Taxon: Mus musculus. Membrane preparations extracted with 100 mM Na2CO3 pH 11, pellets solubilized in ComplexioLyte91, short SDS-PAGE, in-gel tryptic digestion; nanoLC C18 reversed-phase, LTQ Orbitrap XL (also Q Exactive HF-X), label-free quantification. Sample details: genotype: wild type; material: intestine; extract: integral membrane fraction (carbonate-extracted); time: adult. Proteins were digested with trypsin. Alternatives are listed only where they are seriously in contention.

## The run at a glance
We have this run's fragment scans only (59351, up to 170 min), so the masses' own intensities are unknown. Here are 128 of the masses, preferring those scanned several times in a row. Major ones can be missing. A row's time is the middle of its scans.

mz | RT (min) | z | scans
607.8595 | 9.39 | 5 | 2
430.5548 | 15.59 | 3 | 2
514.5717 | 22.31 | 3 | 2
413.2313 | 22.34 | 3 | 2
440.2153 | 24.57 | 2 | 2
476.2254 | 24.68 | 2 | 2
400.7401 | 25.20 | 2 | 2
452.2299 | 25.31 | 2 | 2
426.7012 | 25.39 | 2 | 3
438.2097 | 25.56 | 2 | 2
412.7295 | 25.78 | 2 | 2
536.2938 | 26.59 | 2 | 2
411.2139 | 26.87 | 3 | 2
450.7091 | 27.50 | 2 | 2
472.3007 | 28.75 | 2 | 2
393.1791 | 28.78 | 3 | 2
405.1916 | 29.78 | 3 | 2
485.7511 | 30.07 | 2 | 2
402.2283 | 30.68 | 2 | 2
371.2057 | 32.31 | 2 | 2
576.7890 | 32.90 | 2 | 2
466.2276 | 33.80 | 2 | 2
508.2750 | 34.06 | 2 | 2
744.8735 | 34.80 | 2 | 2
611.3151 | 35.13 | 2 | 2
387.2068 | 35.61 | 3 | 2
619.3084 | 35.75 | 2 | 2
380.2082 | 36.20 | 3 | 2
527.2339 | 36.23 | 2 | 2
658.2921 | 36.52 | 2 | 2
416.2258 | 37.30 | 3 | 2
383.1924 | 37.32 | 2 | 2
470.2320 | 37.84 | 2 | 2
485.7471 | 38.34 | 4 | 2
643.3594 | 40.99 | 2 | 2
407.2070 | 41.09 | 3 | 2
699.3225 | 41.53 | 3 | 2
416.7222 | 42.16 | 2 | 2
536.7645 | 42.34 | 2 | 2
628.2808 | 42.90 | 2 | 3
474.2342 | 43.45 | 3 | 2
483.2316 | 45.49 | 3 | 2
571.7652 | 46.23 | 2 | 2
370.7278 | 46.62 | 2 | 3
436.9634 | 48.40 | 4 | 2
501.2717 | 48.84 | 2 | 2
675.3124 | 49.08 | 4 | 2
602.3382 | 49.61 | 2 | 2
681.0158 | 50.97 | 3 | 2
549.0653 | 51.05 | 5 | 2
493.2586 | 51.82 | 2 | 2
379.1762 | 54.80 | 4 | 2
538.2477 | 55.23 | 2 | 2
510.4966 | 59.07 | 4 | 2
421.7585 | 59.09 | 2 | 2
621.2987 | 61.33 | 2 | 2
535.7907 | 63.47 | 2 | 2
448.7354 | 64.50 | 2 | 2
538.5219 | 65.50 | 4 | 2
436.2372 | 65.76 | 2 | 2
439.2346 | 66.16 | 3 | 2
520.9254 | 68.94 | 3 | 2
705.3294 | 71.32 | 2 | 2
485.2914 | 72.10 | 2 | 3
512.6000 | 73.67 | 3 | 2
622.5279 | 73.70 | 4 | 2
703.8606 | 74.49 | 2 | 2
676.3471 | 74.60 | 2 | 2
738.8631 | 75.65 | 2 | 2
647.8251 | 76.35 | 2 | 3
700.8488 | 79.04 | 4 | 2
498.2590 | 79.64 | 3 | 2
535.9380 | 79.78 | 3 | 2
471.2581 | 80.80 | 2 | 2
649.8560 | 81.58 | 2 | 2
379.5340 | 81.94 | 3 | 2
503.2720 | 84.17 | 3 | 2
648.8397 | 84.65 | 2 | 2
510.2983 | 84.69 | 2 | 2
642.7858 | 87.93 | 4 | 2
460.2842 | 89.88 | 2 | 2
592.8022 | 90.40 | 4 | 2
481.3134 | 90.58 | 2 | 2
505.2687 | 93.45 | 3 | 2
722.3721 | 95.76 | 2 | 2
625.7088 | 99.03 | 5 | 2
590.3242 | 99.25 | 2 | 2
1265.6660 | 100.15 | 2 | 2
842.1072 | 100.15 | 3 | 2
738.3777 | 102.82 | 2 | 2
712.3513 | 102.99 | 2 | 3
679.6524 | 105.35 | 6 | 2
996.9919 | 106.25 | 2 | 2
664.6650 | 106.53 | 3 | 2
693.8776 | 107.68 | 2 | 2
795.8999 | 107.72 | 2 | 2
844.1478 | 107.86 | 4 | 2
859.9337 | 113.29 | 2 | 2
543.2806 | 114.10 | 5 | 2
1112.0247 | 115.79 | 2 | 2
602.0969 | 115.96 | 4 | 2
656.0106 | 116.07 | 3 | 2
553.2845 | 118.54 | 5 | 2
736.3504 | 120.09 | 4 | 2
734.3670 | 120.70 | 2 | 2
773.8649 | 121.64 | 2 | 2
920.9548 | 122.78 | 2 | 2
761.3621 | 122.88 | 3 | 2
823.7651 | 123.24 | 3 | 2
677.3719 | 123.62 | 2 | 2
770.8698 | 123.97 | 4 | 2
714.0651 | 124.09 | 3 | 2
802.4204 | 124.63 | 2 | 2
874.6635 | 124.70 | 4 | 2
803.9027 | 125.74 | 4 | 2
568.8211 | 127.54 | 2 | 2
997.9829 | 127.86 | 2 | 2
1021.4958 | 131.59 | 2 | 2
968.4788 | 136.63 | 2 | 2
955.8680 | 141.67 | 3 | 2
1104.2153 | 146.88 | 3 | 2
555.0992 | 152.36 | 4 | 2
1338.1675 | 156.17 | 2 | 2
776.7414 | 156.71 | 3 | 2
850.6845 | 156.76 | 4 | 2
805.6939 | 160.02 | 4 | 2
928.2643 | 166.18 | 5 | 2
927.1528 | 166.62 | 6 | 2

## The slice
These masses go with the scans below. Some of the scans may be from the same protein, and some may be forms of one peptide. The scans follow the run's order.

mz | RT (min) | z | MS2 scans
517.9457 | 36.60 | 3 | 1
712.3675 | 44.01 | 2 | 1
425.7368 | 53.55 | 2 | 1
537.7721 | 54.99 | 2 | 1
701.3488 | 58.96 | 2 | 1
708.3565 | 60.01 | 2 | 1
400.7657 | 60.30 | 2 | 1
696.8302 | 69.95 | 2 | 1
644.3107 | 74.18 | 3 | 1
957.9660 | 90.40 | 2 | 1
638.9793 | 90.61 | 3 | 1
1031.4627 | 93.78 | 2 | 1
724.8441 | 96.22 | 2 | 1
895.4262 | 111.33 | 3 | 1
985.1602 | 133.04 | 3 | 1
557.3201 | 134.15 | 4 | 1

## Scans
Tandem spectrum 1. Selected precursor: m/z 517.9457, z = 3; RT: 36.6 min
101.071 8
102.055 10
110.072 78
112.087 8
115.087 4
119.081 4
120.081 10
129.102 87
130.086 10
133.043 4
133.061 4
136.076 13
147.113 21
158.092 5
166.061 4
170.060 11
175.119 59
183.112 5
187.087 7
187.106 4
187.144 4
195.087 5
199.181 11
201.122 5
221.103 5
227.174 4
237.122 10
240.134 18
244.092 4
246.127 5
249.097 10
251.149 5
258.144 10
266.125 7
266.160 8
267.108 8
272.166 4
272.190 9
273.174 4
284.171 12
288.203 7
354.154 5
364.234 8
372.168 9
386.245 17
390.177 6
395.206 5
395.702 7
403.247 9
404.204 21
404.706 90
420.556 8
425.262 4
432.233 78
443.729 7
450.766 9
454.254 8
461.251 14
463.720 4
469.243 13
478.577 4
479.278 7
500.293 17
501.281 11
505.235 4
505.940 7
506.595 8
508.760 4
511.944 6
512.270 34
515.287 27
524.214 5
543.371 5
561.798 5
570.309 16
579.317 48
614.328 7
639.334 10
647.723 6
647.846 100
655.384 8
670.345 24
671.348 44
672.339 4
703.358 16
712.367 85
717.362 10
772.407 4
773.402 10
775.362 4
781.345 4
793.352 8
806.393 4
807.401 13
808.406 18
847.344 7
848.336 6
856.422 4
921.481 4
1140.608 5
Peptide call: KEHQEEVEVLRR - 99%
Labelled peaks: Q immonium (101.071) | E immonium (102.055) | H immonium (110.072) | R-NH3 immonium (112.087) | y1-NH3 (158.092) | y1 (175.119) | b2-H2O (240.134) | internal EH-H2O (249.097) | b2 (258.144) | internal HQ (266.125) | internal EH (267.108) | y4++ (272.190) | y6++ (386.245) | b3 (395.206) | y10+++ (432.233) | y7++ (450.766) | b8++ (505.235) | parent-H2O+++ (511.944) | parent-NH3+++ (512.270) | y8++ (515.287) | y4 (543.371) | y9-H2O++ (570.309) | y9++ (579.317) | y10-NH3++ (639.334) | y10++ (647.846) | y5-NH3 (655.384) | y11-H2O++ (703.358) | y11++ (712.367) | b6 (781.345) | y9-NH3 (1140.608)

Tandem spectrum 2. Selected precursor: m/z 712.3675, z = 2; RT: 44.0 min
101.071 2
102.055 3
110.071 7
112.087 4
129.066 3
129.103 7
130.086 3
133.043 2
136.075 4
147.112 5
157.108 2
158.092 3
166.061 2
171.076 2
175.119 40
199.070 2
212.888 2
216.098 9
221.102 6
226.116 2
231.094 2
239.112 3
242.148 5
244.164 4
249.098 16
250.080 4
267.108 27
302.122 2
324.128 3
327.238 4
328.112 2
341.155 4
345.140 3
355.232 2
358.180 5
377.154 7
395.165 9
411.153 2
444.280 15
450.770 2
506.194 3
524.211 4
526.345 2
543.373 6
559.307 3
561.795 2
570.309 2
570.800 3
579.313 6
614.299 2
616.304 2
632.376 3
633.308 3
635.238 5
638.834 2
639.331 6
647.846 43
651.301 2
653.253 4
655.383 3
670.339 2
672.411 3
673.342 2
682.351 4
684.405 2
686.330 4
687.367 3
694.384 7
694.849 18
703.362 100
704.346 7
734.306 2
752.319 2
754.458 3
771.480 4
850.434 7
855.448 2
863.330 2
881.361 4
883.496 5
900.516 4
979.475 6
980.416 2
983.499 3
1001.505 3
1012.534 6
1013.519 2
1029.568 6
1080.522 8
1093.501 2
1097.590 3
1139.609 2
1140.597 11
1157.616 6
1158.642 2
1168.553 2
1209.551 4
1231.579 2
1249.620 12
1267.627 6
Against scan 1, the neutral mass is about 128.09 Da lighter. Recurring here: scan 1's y1, y4, y7++, y9++ and y10++. Moved by the same mass: that scan's b3 to 267.108 (b2 here), b6 to 653.253 (b5 here).
Peptide call: EHQEEVEVLRR - 99%
Labelled peaks: Q immonium (101.071) | a1 (102.055) | H immonium (110.071) | R-NH3 immonium (112.087) | y1-H2O (157.108) | y1-NH3 (158.092) | y1 (175.119) | a2 (239.112) | b2-H2O (249.098) | b2 (267.108) | b3-H2O (377.154) | b3 (395.165) | y7++ (450.770) | b4-H2O (506.194) | b4 (524.211) | y4-NH3 (526.345) | y4 (543.373) | y9-H2O++ (570.309) | y9-NH3++ (570.800) | y9++ (579.313) | b10-H2O++ (616.304) | b5-H2O (635.238) | y10-H2O++ (638.834) | y10-NH3++ (639.331) | y10++ (647.846) | b5 (653.253) | y5-NH3 (655.383) | y5 (672.411) | parent-H2O++ (703.362) | b6-H2O (734.306) | b6 (752.319) | y6-NH3 (754.458) | y6 (771.480) | b7 (881.361) | y7-NH3 (883.496) | y7 (900.516) | b8 (980.416) | y8-NH3 (1012.534) | y8 (1029.568) | b9 (1093.501) | y9-H2O (1139.609) | y9-NH3 (1140.597) | y9 (1157.616) | b10 (1249.620)

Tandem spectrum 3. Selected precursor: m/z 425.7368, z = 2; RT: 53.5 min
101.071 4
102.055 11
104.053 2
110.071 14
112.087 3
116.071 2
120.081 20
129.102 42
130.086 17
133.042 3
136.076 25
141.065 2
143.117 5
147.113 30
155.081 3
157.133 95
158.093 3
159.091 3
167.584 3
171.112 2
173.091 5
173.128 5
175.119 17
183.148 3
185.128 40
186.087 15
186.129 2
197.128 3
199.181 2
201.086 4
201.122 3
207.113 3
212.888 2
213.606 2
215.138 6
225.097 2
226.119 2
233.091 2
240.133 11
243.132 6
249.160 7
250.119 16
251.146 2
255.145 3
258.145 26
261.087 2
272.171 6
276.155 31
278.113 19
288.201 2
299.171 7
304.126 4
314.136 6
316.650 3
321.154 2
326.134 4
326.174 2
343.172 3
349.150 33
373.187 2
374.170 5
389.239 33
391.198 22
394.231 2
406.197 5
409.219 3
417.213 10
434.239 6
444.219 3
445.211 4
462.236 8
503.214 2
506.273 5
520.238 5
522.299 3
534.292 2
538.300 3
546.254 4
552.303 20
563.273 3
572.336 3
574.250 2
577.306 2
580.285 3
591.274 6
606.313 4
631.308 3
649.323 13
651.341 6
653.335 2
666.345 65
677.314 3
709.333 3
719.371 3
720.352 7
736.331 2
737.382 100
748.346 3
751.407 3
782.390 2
Peptide call: LANYLEK - 99%
Labelled peaks: E immonium (102.055) | y1-H2O (129.102) | y1-NH3 (130.086) | Y immonium (136.076) | y1 (147.113) | a2 (157.133) | internal AN-CO (158.093) | b2 (185.128) | internal AN (186.087) | internal LE-CO (215.138) | internal LE (243.132) | internal NY-CO (250.119) | y2-H2O (258.145) | y2 (276.155) | internal NY (278.113) | b3 (299.171) | internal ANY (349.150) | y3 (389.239) | internal NYL (391.198) | internal YLE (406.197) | a4 (434.239) | b4-H2O (444.219) | b4-NH3 (445.211) | b4 (462.236) | internal NYLE (520.238) | y4-H2O (534.292) | y4 (552.303) | y5-NH3 (649.323) | y5 (666.345) | y6-H2O (719.371) | y6-NH3 (720.352) | y6 (737.382)

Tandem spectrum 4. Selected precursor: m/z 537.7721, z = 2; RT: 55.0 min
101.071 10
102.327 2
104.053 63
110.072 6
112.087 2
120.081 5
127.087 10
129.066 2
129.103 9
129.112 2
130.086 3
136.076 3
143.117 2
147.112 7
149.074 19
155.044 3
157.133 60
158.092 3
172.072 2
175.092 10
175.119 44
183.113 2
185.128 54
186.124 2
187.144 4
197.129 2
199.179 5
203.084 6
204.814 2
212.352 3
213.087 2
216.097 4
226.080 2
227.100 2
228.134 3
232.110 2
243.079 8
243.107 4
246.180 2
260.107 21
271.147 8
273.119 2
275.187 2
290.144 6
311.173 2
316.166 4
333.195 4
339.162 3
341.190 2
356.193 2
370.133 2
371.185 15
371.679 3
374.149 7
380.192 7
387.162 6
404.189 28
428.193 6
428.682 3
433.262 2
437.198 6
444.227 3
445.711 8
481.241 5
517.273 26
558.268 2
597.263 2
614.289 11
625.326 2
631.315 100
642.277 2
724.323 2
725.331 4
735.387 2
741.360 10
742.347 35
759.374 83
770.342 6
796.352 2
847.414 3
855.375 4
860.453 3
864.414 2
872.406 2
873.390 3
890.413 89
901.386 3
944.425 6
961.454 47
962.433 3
Peptide call: LAMQNLNDR - 99%
Labelled peaks: Q immonium (101.071) | M immonium (104.053) | R-NH3 immonium (112.087) | R immonium (129.112) | a2 (157.133) | y1-NH3 (158.092) | internal AM-CO (175.092) | y1 (175.119) | b2 (185.128) | internal AM (203.084) | internal NL (228.134) | internal MQ-CO (232.110) | internal QN (243.107) | internal MQ (260.107) | y2-NH3 (273.119) | y2 (290.144) | b3 (316.166) | internal QNL (356.193) | y6-H2O++ (371.185) | y6-NH3++ (371.679) | internal MQN (374.149) | y6++ (380.192) | y3-NH3 (387.162) | y3 (404.189) | y7-NH3++ (437.198) | b4 (444.227) | y7++ (445.711) | y4 (517.273) | b5 (558.268) | y5-NH3 (614.289) | y5 (631.315) | y6-H2O (741.360) | y6-NH3 (742.347) | y6 (759.374) | y7-H2O (872.406) | y7-NH3 (873.390) | y7 (890.413) | y8-NH3 (944.425) | y8 (961.454)

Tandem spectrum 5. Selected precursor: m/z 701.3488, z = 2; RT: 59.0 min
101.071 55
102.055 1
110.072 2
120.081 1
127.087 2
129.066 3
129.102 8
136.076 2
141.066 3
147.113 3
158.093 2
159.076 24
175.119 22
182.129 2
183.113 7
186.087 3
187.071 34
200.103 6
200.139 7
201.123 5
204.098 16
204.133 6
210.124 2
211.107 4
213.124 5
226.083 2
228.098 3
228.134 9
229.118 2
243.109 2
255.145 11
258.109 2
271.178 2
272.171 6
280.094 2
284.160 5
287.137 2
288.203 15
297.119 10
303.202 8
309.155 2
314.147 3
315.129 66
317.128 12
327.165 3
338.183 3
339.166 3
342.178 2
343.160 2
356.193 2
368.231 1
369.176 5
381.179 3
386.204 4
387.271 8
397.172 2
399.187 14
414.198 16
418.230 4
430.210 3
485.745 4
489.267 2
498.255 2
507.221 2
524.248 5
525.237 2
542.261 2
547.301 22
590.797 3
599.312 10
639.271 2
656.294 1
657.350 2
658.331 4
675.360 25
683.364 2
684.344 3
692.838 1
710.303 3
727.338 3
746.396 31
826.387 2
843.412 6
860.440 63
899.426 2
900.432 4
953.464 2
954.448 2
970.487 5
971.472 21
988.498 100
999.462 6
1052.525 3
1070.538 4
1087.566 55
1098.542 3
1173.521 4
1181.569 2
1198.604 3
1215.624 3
Peptide call: DAQVQNAQC(cam)VLR - 99%
Labelled peaks: Q immonium (101.071) | y1-NH3 (158.093) | a2 (159.076) | y1 (175.119) | internal NA (186.087) | b2 (187.071) | internal AQ (200.103) | internal QV-CO (200.139) | internal QV (228.134) | internal QN (243.109) | y2-NH3 (271.178) | a3 (287.137) | y2 (288.203) | b3-H2O (297.119) | internal QNA (314.147) | b3 (315.129) | internal VQN (342.178) | internal QVQ (356.193) | a4 (386.204) | y3 (387.271) | b4-NH3 (397.172) | b4 (414.198) | b5-H2O (524.248) | b5 (542.261) | y4 (547.301) | b6-NH3 (639.271) | b6 (656.294) | y5-NH3 (658.331) | y5 (675.360) | parent-NH3++ (692.838) | b7-NH3 (710.303) | b7 (727.338) | y6 (746.396) | y7-NH3 (843.412) | y7 (860.440) | y8-NH3 (971.472) | y8 (988.498) | y9-NH3 (1070.538) | y9 (1087.566) | y10-NH3 (1198.604) | y10 (1215.624)

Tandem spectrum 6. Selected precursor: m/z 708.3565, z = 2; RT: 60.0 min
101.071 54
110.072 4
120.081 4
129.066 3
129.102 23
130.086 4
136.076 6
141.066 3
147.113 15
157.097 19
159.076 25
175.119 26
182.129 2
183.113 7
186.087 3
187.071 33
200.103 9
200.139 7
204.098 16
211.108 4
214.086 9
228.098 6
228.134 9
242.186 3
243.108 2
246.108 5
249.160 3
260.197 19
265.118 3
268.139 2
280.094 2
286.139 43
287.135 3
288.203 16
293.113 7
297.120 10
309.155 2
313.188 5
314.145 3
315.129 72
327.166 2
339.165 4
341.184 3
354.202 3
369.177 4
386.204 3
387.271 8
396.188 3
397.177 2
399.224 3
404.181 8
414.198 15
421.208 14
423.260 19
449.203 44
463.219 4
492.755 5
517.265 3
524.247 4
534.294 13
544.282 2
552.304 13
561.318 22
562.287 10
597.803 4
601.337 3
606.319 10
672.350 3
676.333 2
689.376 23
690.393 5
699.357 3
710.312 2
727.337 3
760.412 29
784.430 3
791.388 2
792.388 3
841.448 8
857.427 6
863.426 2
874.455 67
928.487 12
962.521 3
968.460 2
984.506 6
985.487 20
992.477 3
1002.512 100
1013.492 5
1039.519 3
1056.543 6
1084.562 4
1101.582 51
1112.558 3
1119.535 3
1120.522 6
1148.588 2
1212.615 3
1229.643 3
Against scan 5, the neutral mass is about 14.02 Da heavier. Shared peaks include that scan's b2, b3, b4, b7, y1, y2 and y3. Moved by the same mass: scan 5's y4 to 561.318, y5 to 689.376, y6 to 760.412, y7 to 874.455, y8 to 1002.512.
Peptide call: DAQVQNAQC(pam)VLR - 90%
Labelled peaks: Q immonium (101.071) | a2 (159.076) | y1 (175.119) | internal NA (186.087) | b2 (187.071) | internal AQ (200.103) | internal QV-CO (200.139) | internal QV (228.134) | internal QN (243.108) | a3 (287.135) | y2 (288.203) | b3-H2O (297.120) | internal QNA (314.145) | b3 (315.129) | a4 (386.204) | y3 (387.271) | b4-H2O (396.188) | b4 (414.198) | b5-H2O (524.247) | y4 (561.318) | y5-NH3 (672.350) | y5 (689.376) | parent-H2O++ (699.357) | b7-NH3 (710.312) | b7 (727.337) | y6 (760.412) | y7-NH3 (857.427) | y7 (874.455) | y8-NH3 (985.487) | y8 (1002.512) | y9-NH3 (1084.562) | y9 (1101.582) | y10-NH3 (1212.615) | y10 (1229.643)

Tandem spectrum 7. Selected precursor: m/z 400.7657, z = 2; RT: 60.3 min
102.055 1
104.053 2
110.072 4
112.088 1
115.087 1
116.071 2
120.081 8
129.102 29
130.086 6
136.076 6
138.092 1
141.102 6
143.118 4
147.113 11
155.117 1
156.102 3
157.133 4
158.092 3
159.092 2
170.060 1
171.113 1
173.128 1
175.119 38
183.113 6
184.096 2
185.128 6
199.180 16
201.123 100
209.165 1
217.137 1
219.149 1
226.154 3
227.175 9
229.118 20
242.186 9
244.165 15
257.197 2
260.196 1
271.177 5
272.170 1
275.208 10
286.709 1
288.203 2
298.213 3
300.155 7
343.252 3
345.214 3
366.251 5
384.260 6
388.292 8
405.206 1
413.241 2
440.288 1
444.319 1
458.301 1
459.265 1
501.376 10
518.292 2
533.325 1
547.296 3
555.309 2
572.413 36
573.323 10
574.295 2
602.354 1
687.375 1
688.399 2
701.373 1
Peptide call: DLALLKK - 99%
Labelled peaks: y1-H2O (129.102) | y1-NH3 (130.086) | y1 (147.113) | internal LA-CO (157.133) | internal LA (185.128) | internal LL-CO (199.180) | a2 (201.123) | internal LL (227.175) | b2 (229.118) | internal LK (242.186) | y2-H2O (257.197) | y2 (275.208) | y5++ (286.709) | internal LAL (298.213) | b3 (300.155) | y6++ (343.252) | y3 (388.292) | b4 (413.241) | y4 (501.376) | y5 (572.413)

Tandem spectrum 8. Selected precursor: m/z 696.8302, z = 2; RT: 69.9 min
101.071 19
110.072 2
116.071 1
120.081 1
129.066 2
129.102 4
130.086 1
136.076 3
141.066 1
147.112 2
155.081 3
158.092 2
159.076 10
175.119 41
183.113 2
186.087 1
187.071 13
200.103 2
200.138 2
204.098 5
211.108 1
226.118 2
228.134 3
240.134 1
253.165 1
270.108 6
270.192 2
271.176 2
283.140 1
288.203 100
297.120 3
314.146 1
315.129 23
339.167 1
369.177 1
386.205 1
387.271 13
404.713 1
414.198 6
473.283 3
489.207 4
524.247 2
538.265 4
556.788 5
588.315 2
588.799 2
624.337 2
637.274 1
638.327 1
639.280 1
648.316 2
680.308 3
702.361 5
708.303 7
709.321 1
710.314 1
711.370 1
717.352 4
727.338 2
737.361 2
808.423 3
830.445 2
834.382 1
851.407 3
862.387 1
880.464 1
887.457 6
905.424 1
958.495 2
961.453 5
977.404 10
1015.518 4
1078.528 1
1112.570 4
Compared with scan 5, this peptide measures about 9.04 Da lighter. Recurring here: scan 5's b2, b3, b4, b7, y1, y2 and y3. Moved by the same mass: that scan's y4 to 538.265, y6 to 737.361, y7 to 851.407, y9 to 1078.528.
Peptide call: DAQVQNAQC(triox)VLR - 90%
Labelled peaks: Q immonium (101.071) | y1-NH3 (158.092) | a2 (159.076) | y1 (175.119) | internal NA (186.087) | b2 (187.071) | internal AQ (200.103) | internal QV-CO (200.138) | internal QV (228.134) | y2-H2O (270.192) | y2-NH3 (271.176) | y2 (288.203) | b3-H2O (297.120) | internal QNA (314.146) | b3 (315.129) | a4 (386.205) | y3 (387.271) | b4 (414.198) | b5-H2O (524.247) | y4 (538.265) | b7-H2O (709.321) | b7-NH3 (710.314) | b7 (727.338) | y6 (737.361) | y7-NH3 (834.382) | y7 (851.407) | y9 (1078.528)

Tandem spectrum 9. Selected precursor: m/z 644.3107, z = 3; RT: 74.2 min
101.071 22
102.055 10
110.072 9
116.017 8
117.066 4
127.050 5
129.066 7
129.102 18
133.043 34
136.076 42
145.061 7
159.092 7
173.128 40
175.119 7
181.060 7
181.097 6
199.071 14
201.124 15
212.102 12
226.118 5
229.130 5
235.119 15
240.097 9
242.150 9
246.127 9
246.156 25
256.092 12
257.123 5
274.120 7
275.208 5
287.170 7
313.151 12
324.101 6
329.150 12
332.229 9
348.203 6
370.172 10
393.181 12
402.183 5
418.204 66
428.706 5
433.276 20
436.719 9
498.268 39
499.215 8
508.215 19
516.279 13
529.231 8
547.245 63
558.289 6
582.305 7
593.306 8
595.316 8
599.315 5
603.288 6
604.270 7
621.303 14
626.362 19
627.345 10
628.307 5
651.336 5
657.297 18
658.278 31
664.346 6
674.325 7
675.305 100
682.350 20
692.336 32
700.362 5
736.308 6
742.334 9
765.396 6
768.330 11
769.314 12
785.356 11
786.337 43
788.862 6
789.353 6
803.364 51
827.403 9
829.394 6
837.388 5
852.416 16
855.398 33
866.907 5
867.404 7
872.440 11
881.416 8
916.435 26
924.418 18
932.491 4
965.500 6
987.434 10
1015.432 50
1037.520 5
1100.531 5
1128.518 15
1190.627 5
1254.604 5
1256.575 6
Peptide call: SLSSSSQGPALSM(ox)SGSLYR - 90%
Labelled peaks: Q immonium (101.071) | Y immonium (136.076) | a2 (173.128) | y1 (175.119) | b2 (201.124) | y5 (595.316) | y6-H2O (664.346) | y6 (682.350) | y7 (829.394) | y8-CH4SO (852.416) | y8 (916.435) | y9-CH4SO (965.500) | y10 (1100.531) | y12 (1254.604)
Probably co-isolated: GSEPHLAYC(cam)LQQEGDRA/3 at m/z 644.30, with b2 (145.061) | y2 (246.156) | y4 (418.204) | b5 (508.215) | y5 (547.245) | y6 (675.305) | b7 (692.336) | y7 (803.364) | b8 (855.398) | b9 (1015.432) | b10 (1128.518) | b11 (1256.575)

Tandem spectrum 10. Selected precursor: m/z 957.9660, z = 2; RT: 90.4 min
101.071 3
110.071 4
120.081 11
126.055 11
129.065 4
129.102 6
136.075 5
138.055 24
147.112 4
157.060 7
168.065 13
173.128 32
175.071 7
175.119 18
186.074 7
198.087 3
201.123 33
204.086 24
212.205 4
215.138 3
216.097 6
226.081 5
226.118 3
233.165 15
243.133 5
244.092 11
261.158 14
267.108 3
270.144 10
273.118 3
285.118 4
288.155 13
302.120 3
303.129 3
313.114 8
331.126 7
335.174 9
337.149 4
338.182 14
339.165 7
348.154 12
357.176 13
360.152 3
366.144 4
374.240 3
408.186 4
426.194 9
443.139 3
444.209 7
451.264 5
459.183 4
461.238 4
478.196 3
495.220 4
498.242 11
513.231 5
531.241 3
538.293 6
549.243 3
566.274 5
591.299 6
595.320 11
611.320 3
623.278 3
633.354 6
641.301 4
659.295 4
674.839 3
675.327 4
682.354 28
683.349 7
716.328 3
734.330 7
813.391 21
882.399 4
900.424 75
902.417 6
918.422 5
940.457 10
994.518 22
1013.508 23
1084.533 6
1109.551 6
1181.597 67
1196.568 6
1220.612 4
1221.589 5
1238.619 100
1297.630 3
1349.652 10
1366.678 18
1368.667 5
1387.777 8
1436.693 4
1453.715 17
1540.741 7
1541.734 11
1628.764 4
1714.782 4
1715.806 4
Compared with scan 9, this peptide measures about 15.99 Da lighter. Recurring here: that scan's b2, y1, y5 and y6. Moved by the same mass: that scan's y7 to 813.391, y8 to 900.424, y12 to 1238.619.
Peptide call: SLSSSSQGPALSMSGSLYR - 99%
Labelled peaks: Q immonium (101.071) | Y immonium (136.075) | internal SS-H2O (157.060) | a2 (173.128) | internal SS (175.071) | y1 (175.119) | internal SQ-H2O (198.087) | b2 (201.123) | internal SQ (216.097) | internal GPA (226.118) | b3-H2O (270.144) | internal SQG (273.118) | internal SSQ-H2O (285.118) | b3 (288.155) | internal SSQ (303.129) | y2 (338.182) | b4-H2O (357.176) | internal SSQG (360.152) | b5-H2O (444.209) | y3 (451.264) | b6-H2O (531.241) | y4 (538.293) | y11++ (591.299) | y5 (595.320) | b7-H2O (659.295) | y13-H2O++ (674.839) | y13-NH3++ (675.327) | y6 (682.354) | b8 (734.330) | y7 (813.391) | y8 (900.424) | b10 (902.417) | y9 (1013.508) | y11 (1181.597) | y12-H2O (1220.612) | y12-NH3 (1221.589) | y12 (1238.619) | y13-NH3 (1349.652) | y13 (1366.678) | y14-NH3 (1436.693) | y14 (1453.715) | y15 (1540.741) | y15 iso1 (1541.734)
Probably co-isolated: FLEDDTSDPTYTSALGGK/2 at m/z 958.94, with y1 (147.112) | b2 (261.158) | y4 (374.240) | y7 (633.354) | y10 (994.518) | y11 (1109.551) | y13 (1297.630)

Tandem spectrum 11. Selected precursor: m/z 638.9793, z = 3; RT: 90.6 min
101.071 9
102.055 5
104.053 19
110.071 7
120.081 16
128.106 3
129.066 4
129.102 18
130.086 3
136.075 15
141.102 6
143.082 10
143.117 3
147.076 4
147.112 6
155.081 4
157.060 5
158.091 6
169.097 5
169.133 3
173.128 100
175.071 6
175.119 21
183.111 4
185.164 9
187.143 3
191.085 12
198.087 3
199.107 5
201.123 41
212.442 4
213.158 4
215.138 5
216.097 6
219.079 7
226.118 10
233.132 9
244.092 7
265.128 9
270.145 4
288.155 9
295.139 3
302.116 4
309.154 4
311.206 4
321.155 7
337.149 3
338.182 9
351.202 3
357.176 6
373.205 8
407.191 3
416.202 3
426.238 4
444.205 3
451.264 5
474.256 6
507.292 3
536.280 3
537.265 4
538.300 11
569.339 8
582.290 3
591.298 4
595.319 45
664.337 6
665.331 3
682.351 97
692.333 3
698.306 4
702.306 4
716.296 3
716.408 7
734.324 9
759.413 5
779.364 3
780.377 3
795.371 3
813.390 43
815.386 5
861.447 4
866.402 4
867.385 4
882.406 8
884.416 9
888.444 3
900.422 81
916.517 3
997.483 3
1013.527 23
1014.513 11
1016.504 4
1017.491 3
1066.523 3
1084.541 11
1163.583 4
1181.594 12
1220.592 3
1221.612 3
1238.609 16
The same neutral mass as scan 10, in a different charge state and at about the same time. Shared peaks include that scan's y4, y5, y6, y7, y8, y11, y11++ and y12.
Peptide call: SLSSSSQGPALSMSGSLYR - 99%
Labelled peaks: Q immonium (101.071) | M immonium (104.053) | Y immonium (136.075) | internal PA-CO (141.102) | internal SS-CO (147.076) | internal GP (155.081) | internal SS-H2O (157.060) | y1-NH3 (158.091) | internal PA (169.097) | a2 (173.128) | internal SS (175.071) | y1 (175.119) | b2-H2O (183.111) | internal SM-CO (191.085) | internal SQ-H2O (198.087) | b2 (201.123) | internal SQ (216.097) | internal SM (219.079) | internal GPA (226.118) | b3-H2O (270.145) | b3 (288.155) | y2-NH3 (321.155) | y2 (338.182) | b4-H2O (357.176) | b5-H2O (444.205) | y3 (451.264) | y4 (538.300) | y11-H2O++ (582.290) | y11++ (591.298) | y5 (595.319) | y6-H2O (664.337) | y6-NH3 (665.331) | y6 (682.351) | b8 (734.324) | y7-H2O (795.371) | y7 (813.390) | y8-H2O (882.406) | b10-H2O (884.416) | y8 (900.422) | b11-H2O (997.483) | y10-H2O (1066.523) | y10 (1084.541) | y11-H2O (1163.583) | y11 (1181.594) | y12-H2O (1220.592) | y12 (1238.609)

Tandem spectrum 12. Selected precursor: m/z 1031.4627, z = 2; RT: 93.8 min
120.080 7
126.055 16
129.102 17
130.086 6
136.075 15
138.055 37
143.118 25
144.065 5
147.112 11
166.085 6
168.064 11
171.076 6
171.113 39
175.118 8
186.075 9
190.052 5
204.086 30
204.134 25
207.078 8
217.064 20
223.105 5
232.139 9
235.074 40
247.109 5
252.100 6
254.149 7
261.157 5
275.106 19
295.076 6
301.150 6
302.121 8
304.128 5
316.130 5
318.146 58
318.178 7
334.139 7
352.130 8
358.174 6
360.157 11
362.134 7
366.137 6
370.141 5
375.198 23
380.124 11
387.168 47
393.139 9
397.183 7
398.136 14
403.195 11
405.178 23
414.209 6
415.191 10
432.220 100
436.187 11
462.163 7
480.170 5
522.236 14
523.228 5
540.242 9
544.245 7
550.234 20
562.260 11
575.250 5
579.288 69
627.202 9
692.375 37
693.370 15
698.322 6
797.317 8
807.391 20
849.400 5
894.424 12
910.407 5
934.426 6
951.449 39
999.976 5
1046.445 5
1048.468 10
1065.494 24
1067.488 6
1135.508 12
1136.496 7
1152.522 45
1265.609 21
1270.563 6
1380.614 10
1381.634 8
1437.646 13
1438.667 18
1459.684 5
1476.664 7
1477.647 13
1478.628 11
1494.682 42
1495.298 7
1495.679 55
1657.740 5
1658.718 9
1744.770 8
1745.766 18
Peptide call: AVM(ox)SYGGDLSNGSDLFGGNGK - 99%
Labelled peaks: F immonium (120.080) | y1-H2O (129.102) | y1-NH3 (130.086) | Y immonium (136.075) | a2 (143.118) | y1 (147.112) | b2 (171.113) | y2 (204.134) | internal M(ox)S-CO (207.078) | internal M(ox)S-H2O (217.064) | internal M(ox)S (235.074) | internal VM(ox) (247.109) | b3-CH4SO (254.149) | internal LF (261.157) | y3-NH3 (301.150) | b3 (318.146) | y3 (318.178) | y4-NH3 (358.174) | y4 (375.198) | internal M(ox)SY-H2O (380.124) | b4-H2O (387.168) | internal YGGD (393.139) | internal M(ox)SY (398.136) | b4 (405.178) | y5-NH3 (415.191) | y5 (432.220) | b5-H2O (550.234) | y6-NH3 (562.260) | y6 (579.288) | y7 (692.375) | b8 (797.317) | y8 (807.391) | y9 (894.424) | b9 (910.407) | y10-NH3 (934.426) | y10 (951.449) | y11-NH3 (1048.468) | y11 (1065.494) | y12-NH3 (1135.508) | y12 (1152.522) | y13 (1265.609) | y14 (1380.614) | y15 (1437.646) | y16-H2O (1476.664) | y16-NH3 (1477.647) | y16 (1494.682) | y16 iso1 (1495.679) | y17 (1657.740) | b18 (1744.770)

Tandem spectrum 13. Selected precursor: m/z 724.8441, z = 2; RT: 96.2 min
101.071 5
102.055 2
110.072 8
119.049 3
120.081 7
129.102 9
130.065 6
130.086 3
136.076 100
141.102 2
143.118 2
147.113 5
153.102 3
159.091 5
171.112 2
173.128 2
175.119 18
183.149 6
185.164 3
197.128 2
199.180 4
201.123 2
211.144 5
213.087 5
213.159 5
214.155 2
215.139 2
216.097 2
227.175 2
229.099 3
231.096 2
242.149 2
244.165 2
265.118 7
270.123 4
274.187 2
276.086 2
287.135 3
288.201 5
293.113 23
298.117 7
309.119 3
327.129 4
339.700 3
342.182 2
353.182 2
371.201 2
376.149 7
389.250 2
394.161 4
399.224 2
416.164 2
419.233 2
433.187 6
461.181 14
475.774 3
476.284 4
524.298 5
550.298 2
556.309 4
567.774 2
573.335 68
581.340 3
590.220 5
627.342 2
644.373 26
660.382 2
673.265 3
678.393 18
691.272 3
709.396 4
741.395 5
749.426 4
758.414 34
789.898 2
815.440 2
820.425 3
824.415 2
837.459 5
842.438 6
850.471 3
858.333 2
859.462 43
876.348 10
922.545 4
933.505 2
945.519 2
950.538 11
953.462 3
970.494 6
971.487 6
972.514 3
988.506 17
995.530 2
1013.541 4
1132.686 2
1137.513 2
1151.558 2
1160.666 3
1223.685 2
Peptide call: (pyro)-QWYETNAPSTIR - 99%
Labelled peaks: Q immonium (101.071) | E immonium (102.055) | Y immonium (136.076) | W immonium (159.091) | y1 (175.119) | internal TI-H2O (197.128) | internal ET-H2O (213.087) | internal TI (215.139) | internal TN (216.097) | internal ET (231.096) | internal YE-CO (265.118) | a2 (270.123) | internal TNA (287.135) | y2 (288.201) | internal YE (293.113) | b2 (298.117) | y7-NH3++ (371.201) | internal YET-H2O (376.149) | y3 (389.250) | internal YET (394.161) | internal PSTI (399.224) | a3 (433.187) | b3 (461.181) | y4 (476.284) | y5-NH3 (556.309) | y10-NH3++ (567.774) | y5 (573.335) | b4 (590.220) | y6-NH3 (627.342) | y6 (644.373) | b5-H2O (673.265) | b5 (691.272) | y7-NH3 (741.395) | y7 (758.414) | y8-NH3 (842.438) | b7-H2O (858.333) | y8 (859.462) | b7 (876.348) | y9-H2O (970.494) | y9-NH3 (971.487) | y9 (988.506) | y10 (1151.558)
Probably co-isolated: QLVRPDQLPIYTAPPLHSK/3 at m/z 725.08, with y1 (147.113) | b2 (242.149) | y5 (581.340) | y6 (678.393) | b6 (709.396) | y7 (749.426) | b7 (837.459) | y8 (850.471) | b8 (950.538) | y9 (1013.541)

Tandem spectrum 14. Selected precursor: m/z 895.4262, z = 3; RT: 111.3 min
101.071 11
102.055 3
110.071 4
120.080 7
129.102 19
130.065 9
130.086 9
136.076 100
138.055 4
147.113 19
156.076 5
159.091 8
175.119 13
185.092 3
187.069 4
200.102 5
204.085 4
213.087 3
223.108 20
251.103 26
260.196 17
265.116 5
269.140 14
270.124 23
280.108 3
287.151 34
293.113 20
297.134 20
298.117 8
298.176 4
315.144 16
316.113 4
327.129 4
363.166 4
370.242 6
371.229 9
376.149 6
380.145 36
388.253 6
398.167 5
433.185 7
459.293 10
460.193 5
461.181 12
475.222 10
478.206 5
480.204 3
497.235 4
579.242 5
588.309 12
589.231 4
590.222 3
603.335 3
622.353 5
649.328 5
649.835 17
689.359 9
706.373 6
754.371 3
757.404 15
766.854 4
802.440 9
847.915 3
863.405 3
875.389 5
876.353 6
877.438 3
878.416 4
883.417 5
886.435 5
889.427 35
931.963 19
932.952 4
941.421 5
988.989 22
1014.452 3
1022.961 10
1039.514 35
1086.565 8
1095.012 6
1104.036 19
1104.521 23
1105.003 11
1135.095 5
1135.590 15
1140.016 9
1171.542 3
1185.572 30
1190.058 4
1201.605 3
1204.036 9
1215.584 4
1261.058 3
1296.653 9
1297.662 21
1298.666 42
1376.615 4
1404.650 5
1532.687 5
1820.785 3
Peptide call: QWYETNAPSTIRDYSSYYAQIK - 99%
Labelled peaks: a1 (101.071) | E immonium (102.055) | y1-H2O (129.102) | y1-NH3 (130.086) | Y immonium (136.076) | y1 (147.113) | W immonium (159.091) | internal PS (185.092) | internal AQ (200.102) | internal YS-CO (223.108) | internal YS (251.103) | y2 (260.196) | internal YE-CO (265.116) | a2 (287.151) | internal YE (293.113) | b2-H2O (297.134) | b2-NH3 (298.117) | b2 (315.144) | internal YAQ (363.166) | y3-H2O (370.242) | y3-NH3 (371.229) | y3 (388.253) | internal YYA (398.167) | y4 (459.293) | b3-H2O (460.193) | b3-NH3 (461.181) | b3 (478.206) | b4-H2O (589.231) | b4-NH3 (590.222) | y5 (622.353) | y14++ (847.915) | b14++ (863.405) | b7-NH3 (876.353) | parent-H2O+++ (889.427) | y16++ (931.963) | b16-H2O++ (941.421) | y17++ (988.989) | b17-H2O++ (1022.961) | y18++ (1039.514) | y19-H2O++ (1095.012) | y19++ (1104.036) | y9-H2O (1104.521) | b19-H2O++ (1140.016) | y20++ (1185.572) | b20-H2O++ (1204.036) | b21-NH3++ (1261.058)

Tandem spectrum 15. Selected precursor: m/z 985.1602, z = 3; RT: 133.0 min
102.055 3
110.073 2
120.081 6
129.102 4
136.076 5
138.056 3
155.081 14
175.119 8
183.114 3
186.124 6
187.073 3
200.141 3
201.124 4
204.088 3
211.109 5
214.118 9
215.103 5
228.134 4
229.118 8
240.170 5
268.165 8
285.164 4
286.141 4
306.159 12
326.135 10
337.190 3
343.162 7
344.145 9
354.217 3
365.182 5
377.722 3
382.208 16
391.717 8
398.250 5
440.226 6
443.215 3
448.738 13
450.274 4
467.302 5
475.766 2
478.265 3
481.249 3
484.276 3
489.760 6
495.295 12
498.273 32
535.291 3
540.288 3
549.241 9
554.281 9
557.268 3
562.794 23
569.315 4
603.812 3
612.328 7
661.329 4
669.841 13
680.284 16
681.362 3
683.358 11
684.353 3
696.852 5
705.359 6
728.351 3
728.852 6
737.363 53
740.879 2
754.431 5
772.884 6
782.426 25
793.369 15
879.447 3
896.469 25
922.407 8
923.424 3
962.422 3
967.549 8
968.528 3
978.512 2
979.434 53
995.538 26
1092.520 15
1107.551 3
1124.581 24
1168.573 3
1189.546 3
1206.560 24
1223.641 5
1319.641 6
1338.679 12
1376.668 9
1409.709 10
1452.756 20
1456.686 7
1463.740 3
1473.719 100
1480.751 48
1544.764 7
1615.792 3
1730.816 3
Peptide call: RQLGNNVNVEVDAAPGLNLGEIMNEMR - 99%
Labelled peaks: E immonium (102.055) | internal PG (155.081) | y1 (175.119) | internal NV-CO (186.124) | internal DA (187.073) | internal LN-CO (200.141) | internal VE-CO (201.124) | internal VE-H2O (211.109) | internal NV (214.118) | internal VD (215.103) | internal LN (228.134) | internal VE (229.118) | internal PGL (268.165) | b2 (285.164) | internal VDA (286.141) | y2 (306.159) | internal EVD-H2O (326.135) | internal NVE (343.162) | internal EVD (344.145) | internal PGLN (382.208) | b7++ (391.717) | b3 (398.250) | b8-NH3++ (440.226) | internal VEVD (443.215) | b8++ (448.738) | b9-NH3++ (489.760) | internal PGLNL (495.295) | b9++ (498.273) | y4 (549.241) | b10-NH3++ (554.281) | b10++ (562.794) | b5 (569.315) | b11-NH3++ (603.812) | b11++ (612.328) | b12-NH3++ (661.329) | b12++ (669.841) | y5 (680.284) | b6 (683.358) | b13-NH3++ (696.852) | b13++ (705.359) | y13-H2O++ (728.351) | y13-NH3++ (728.852) | y13++ (737.363) | b14++ (740.879) | a7 (754.431) | y14++ (772.884) | b7 (782.426) | y6 (793.369) | b8-NH3 (879.447) | b8 (896.469) | y7 (922.407) | a9 (967.549) | b9-NH3 (978.512) | y8 (979.434) | b9 (995.538) | y9 (1092.520) | b10-NH3 (1107.551) | b10 (1124.581) | y10 (1206.560) | b11 (1223.641) | y11 (1319.641) | b12 (1338.679) | y12 (1376.668) | b13 (1409.709) | a14 (1452.756) | y13-NH3 (1456.686) | y13 (1473.719) | b14 (1480.751) | y14 (1544.764) | y15 (1615.792) | y16 (1730.816)

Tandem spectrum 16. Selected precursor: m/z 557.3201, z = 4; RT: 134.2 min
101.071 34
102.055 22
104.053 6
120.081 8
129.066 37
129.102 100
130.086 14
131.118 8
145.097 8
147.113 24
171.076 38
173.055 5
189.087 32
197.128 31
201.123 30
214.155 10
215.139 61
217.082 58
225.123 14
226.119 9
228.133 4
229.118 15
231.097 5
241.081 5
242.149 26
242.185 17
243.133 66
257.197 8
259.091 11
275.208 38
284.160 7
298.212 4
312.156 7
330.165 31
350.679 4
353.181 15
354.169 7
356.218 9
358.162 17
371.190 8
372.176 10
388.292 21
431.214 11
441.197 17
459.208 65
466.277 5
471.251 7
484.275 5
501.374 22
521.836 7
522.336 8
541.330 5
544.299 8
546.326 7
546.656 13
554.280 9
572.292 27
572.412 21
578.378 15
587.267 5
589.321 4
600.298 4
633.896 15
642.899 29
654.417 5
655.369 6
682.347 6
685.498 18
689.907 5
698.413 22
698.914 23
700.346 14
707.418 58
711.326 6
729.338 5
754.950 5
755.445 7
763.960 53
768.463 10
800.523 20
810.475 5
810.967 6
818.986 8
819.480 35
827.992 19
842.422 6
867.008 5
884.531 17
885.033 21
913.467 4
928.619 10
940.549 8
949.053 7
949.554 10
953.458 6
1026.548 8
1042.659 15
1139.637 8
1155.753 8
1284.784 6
Relative to scan 7, this peptide measures about 1425.73 Da heavier. The peaks in common include scan 7's y1, y2, y3, y4 and y5.
Peptide call: TDLEIQIEELNKDLALLKK - 99%
Labelled peaks: Q immonium (101.071) | E immonium (102.055) | y1-H2O (129.102) | y1-NH3 (130.086) | y1 (147.113) | a2 (189.087) | internal DL-CO (201.123) | internal IQ-CO (214.155) | internal LE-CO (215.139) | b2 (217.082) | internal LE-H2O (225.123) | internal LN (228.133) | internal DL (229.118) | internal EE-CO (231.097) | internal EE-H2O (241.081) | internal IQ (242.149) | internal LK (242.185) | internal LE (243.133) | y2-H2O (257.197) | internal EE (259.091) | y2 (275.208) | internal LAL (298.212) | b3-H2O (312.156) | b3 (330.165) | internal EIQ-H2O (353.181) | internal IEE-H2O (354.169) | internal LEI (356.218) | internal DLE (358.162) | internal EIQ (371.190) | internal IEE (372.176) | y3 (388.292) | a4 (431.214) | b4-H2O (441.197) | b4 (459.208) | internal LEIQ (484.275) | y4 (501.374) | y9++ (521.836) | y9++ iso1 (522.336) | a5 (544.299) | b5-H2O (554.280) | b5 (572.292) | y5 (572.412) | y10++ (578.378) | y11-H2O++ (633.896) | y11++ (642.899) | b6-H2O (682.347) | y6 (685.498) | y12-H2O++ (698.413) | y12-H2O++ iso1 (698.914) | b6 (700.346) | y12++ (707.418) | y13-H2O++ (754.950) | y13-NH3++ (755.445) | y13++ (763.960) | y7 (800.523) | y14-H2O++ (818.986) | y14-NH3++ (819.480) | y14++ (827.992) | y15++ (884.531) | y15++ iso1 (885.033) | y8 (928.619) | y16++ (949.053) | y16++ iso1 (949.554) | y9 (1042.659) | y10 (1155.753) | y11 (1284.784)

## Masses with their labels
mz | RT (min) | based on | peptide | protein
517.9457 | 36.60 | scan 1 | KEHQEEVEVLRR | Krt20 (or a close relative)
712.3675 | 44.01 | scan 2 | EHQEEVEVLRR | Krt20 (or a close relative)
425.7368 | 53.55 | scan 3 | LANYLEK | Krt20 (or a close relative)
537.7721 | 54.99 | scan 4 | LAMQNLNDR | Krt20 (or a close relative)
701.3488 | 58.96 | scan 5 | DAQVQNAQC(cam)VLR | Krt20 (or a close relative)
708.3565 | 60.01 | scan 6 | DAQVQNAQC(pam)VLR | Krt20 (or a close relative)
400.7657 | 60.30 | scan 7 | DLALLKK | Krt20 (or a close relative)
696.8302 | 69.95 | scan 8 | DAQVQNAQC(triox)VLR | Krt20 (or a close relative)
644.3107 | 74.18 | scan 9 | SLSSSSQGPALSM(ox)SGSLYR | Krt20 (or a close relative)
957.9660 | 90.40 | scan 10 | SLSSSSQGPALSMSGSLYR | Krt20 (or a close relative)
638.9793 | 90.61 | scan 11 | SLSSSSQGPALSMSGSLYR | Krt20 (or a close relative)
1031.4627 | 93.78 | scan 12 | AVM(ox)SYGGDLSNGSDLFGGNGK | Krt20 (or a close relative)
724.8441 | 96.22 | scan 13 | (pyro)-QWYETNAPSTIR | Krt20 (or a close relative)
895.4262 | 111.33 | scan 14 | QWYETNAPSTIRDYSSYYAQIK | Krt20 (or a close relative)
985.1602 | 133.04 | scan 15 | RQLGNNVNVEVDAAPGLNLGEIMNEMR | Krt20 (or a close relative)
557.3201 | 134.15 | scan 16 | TDLEIQIEELNKDLALLKK | Krt20 (or a close relative)

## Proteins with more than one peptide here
- Scans 1, 2, 3, 4, 5, 6, 7, 8, 9, 10, 11, 12, 13, 14, 15 and 16: 12 peptides of Keratin, type I cytoskeletal 20 (Krt20, Q9D312). These scans cover residues 11-29, 58-94, 111-132, 140-151 and 195-250 of its 431 residues. 1 of the peptides could also come from a close relative.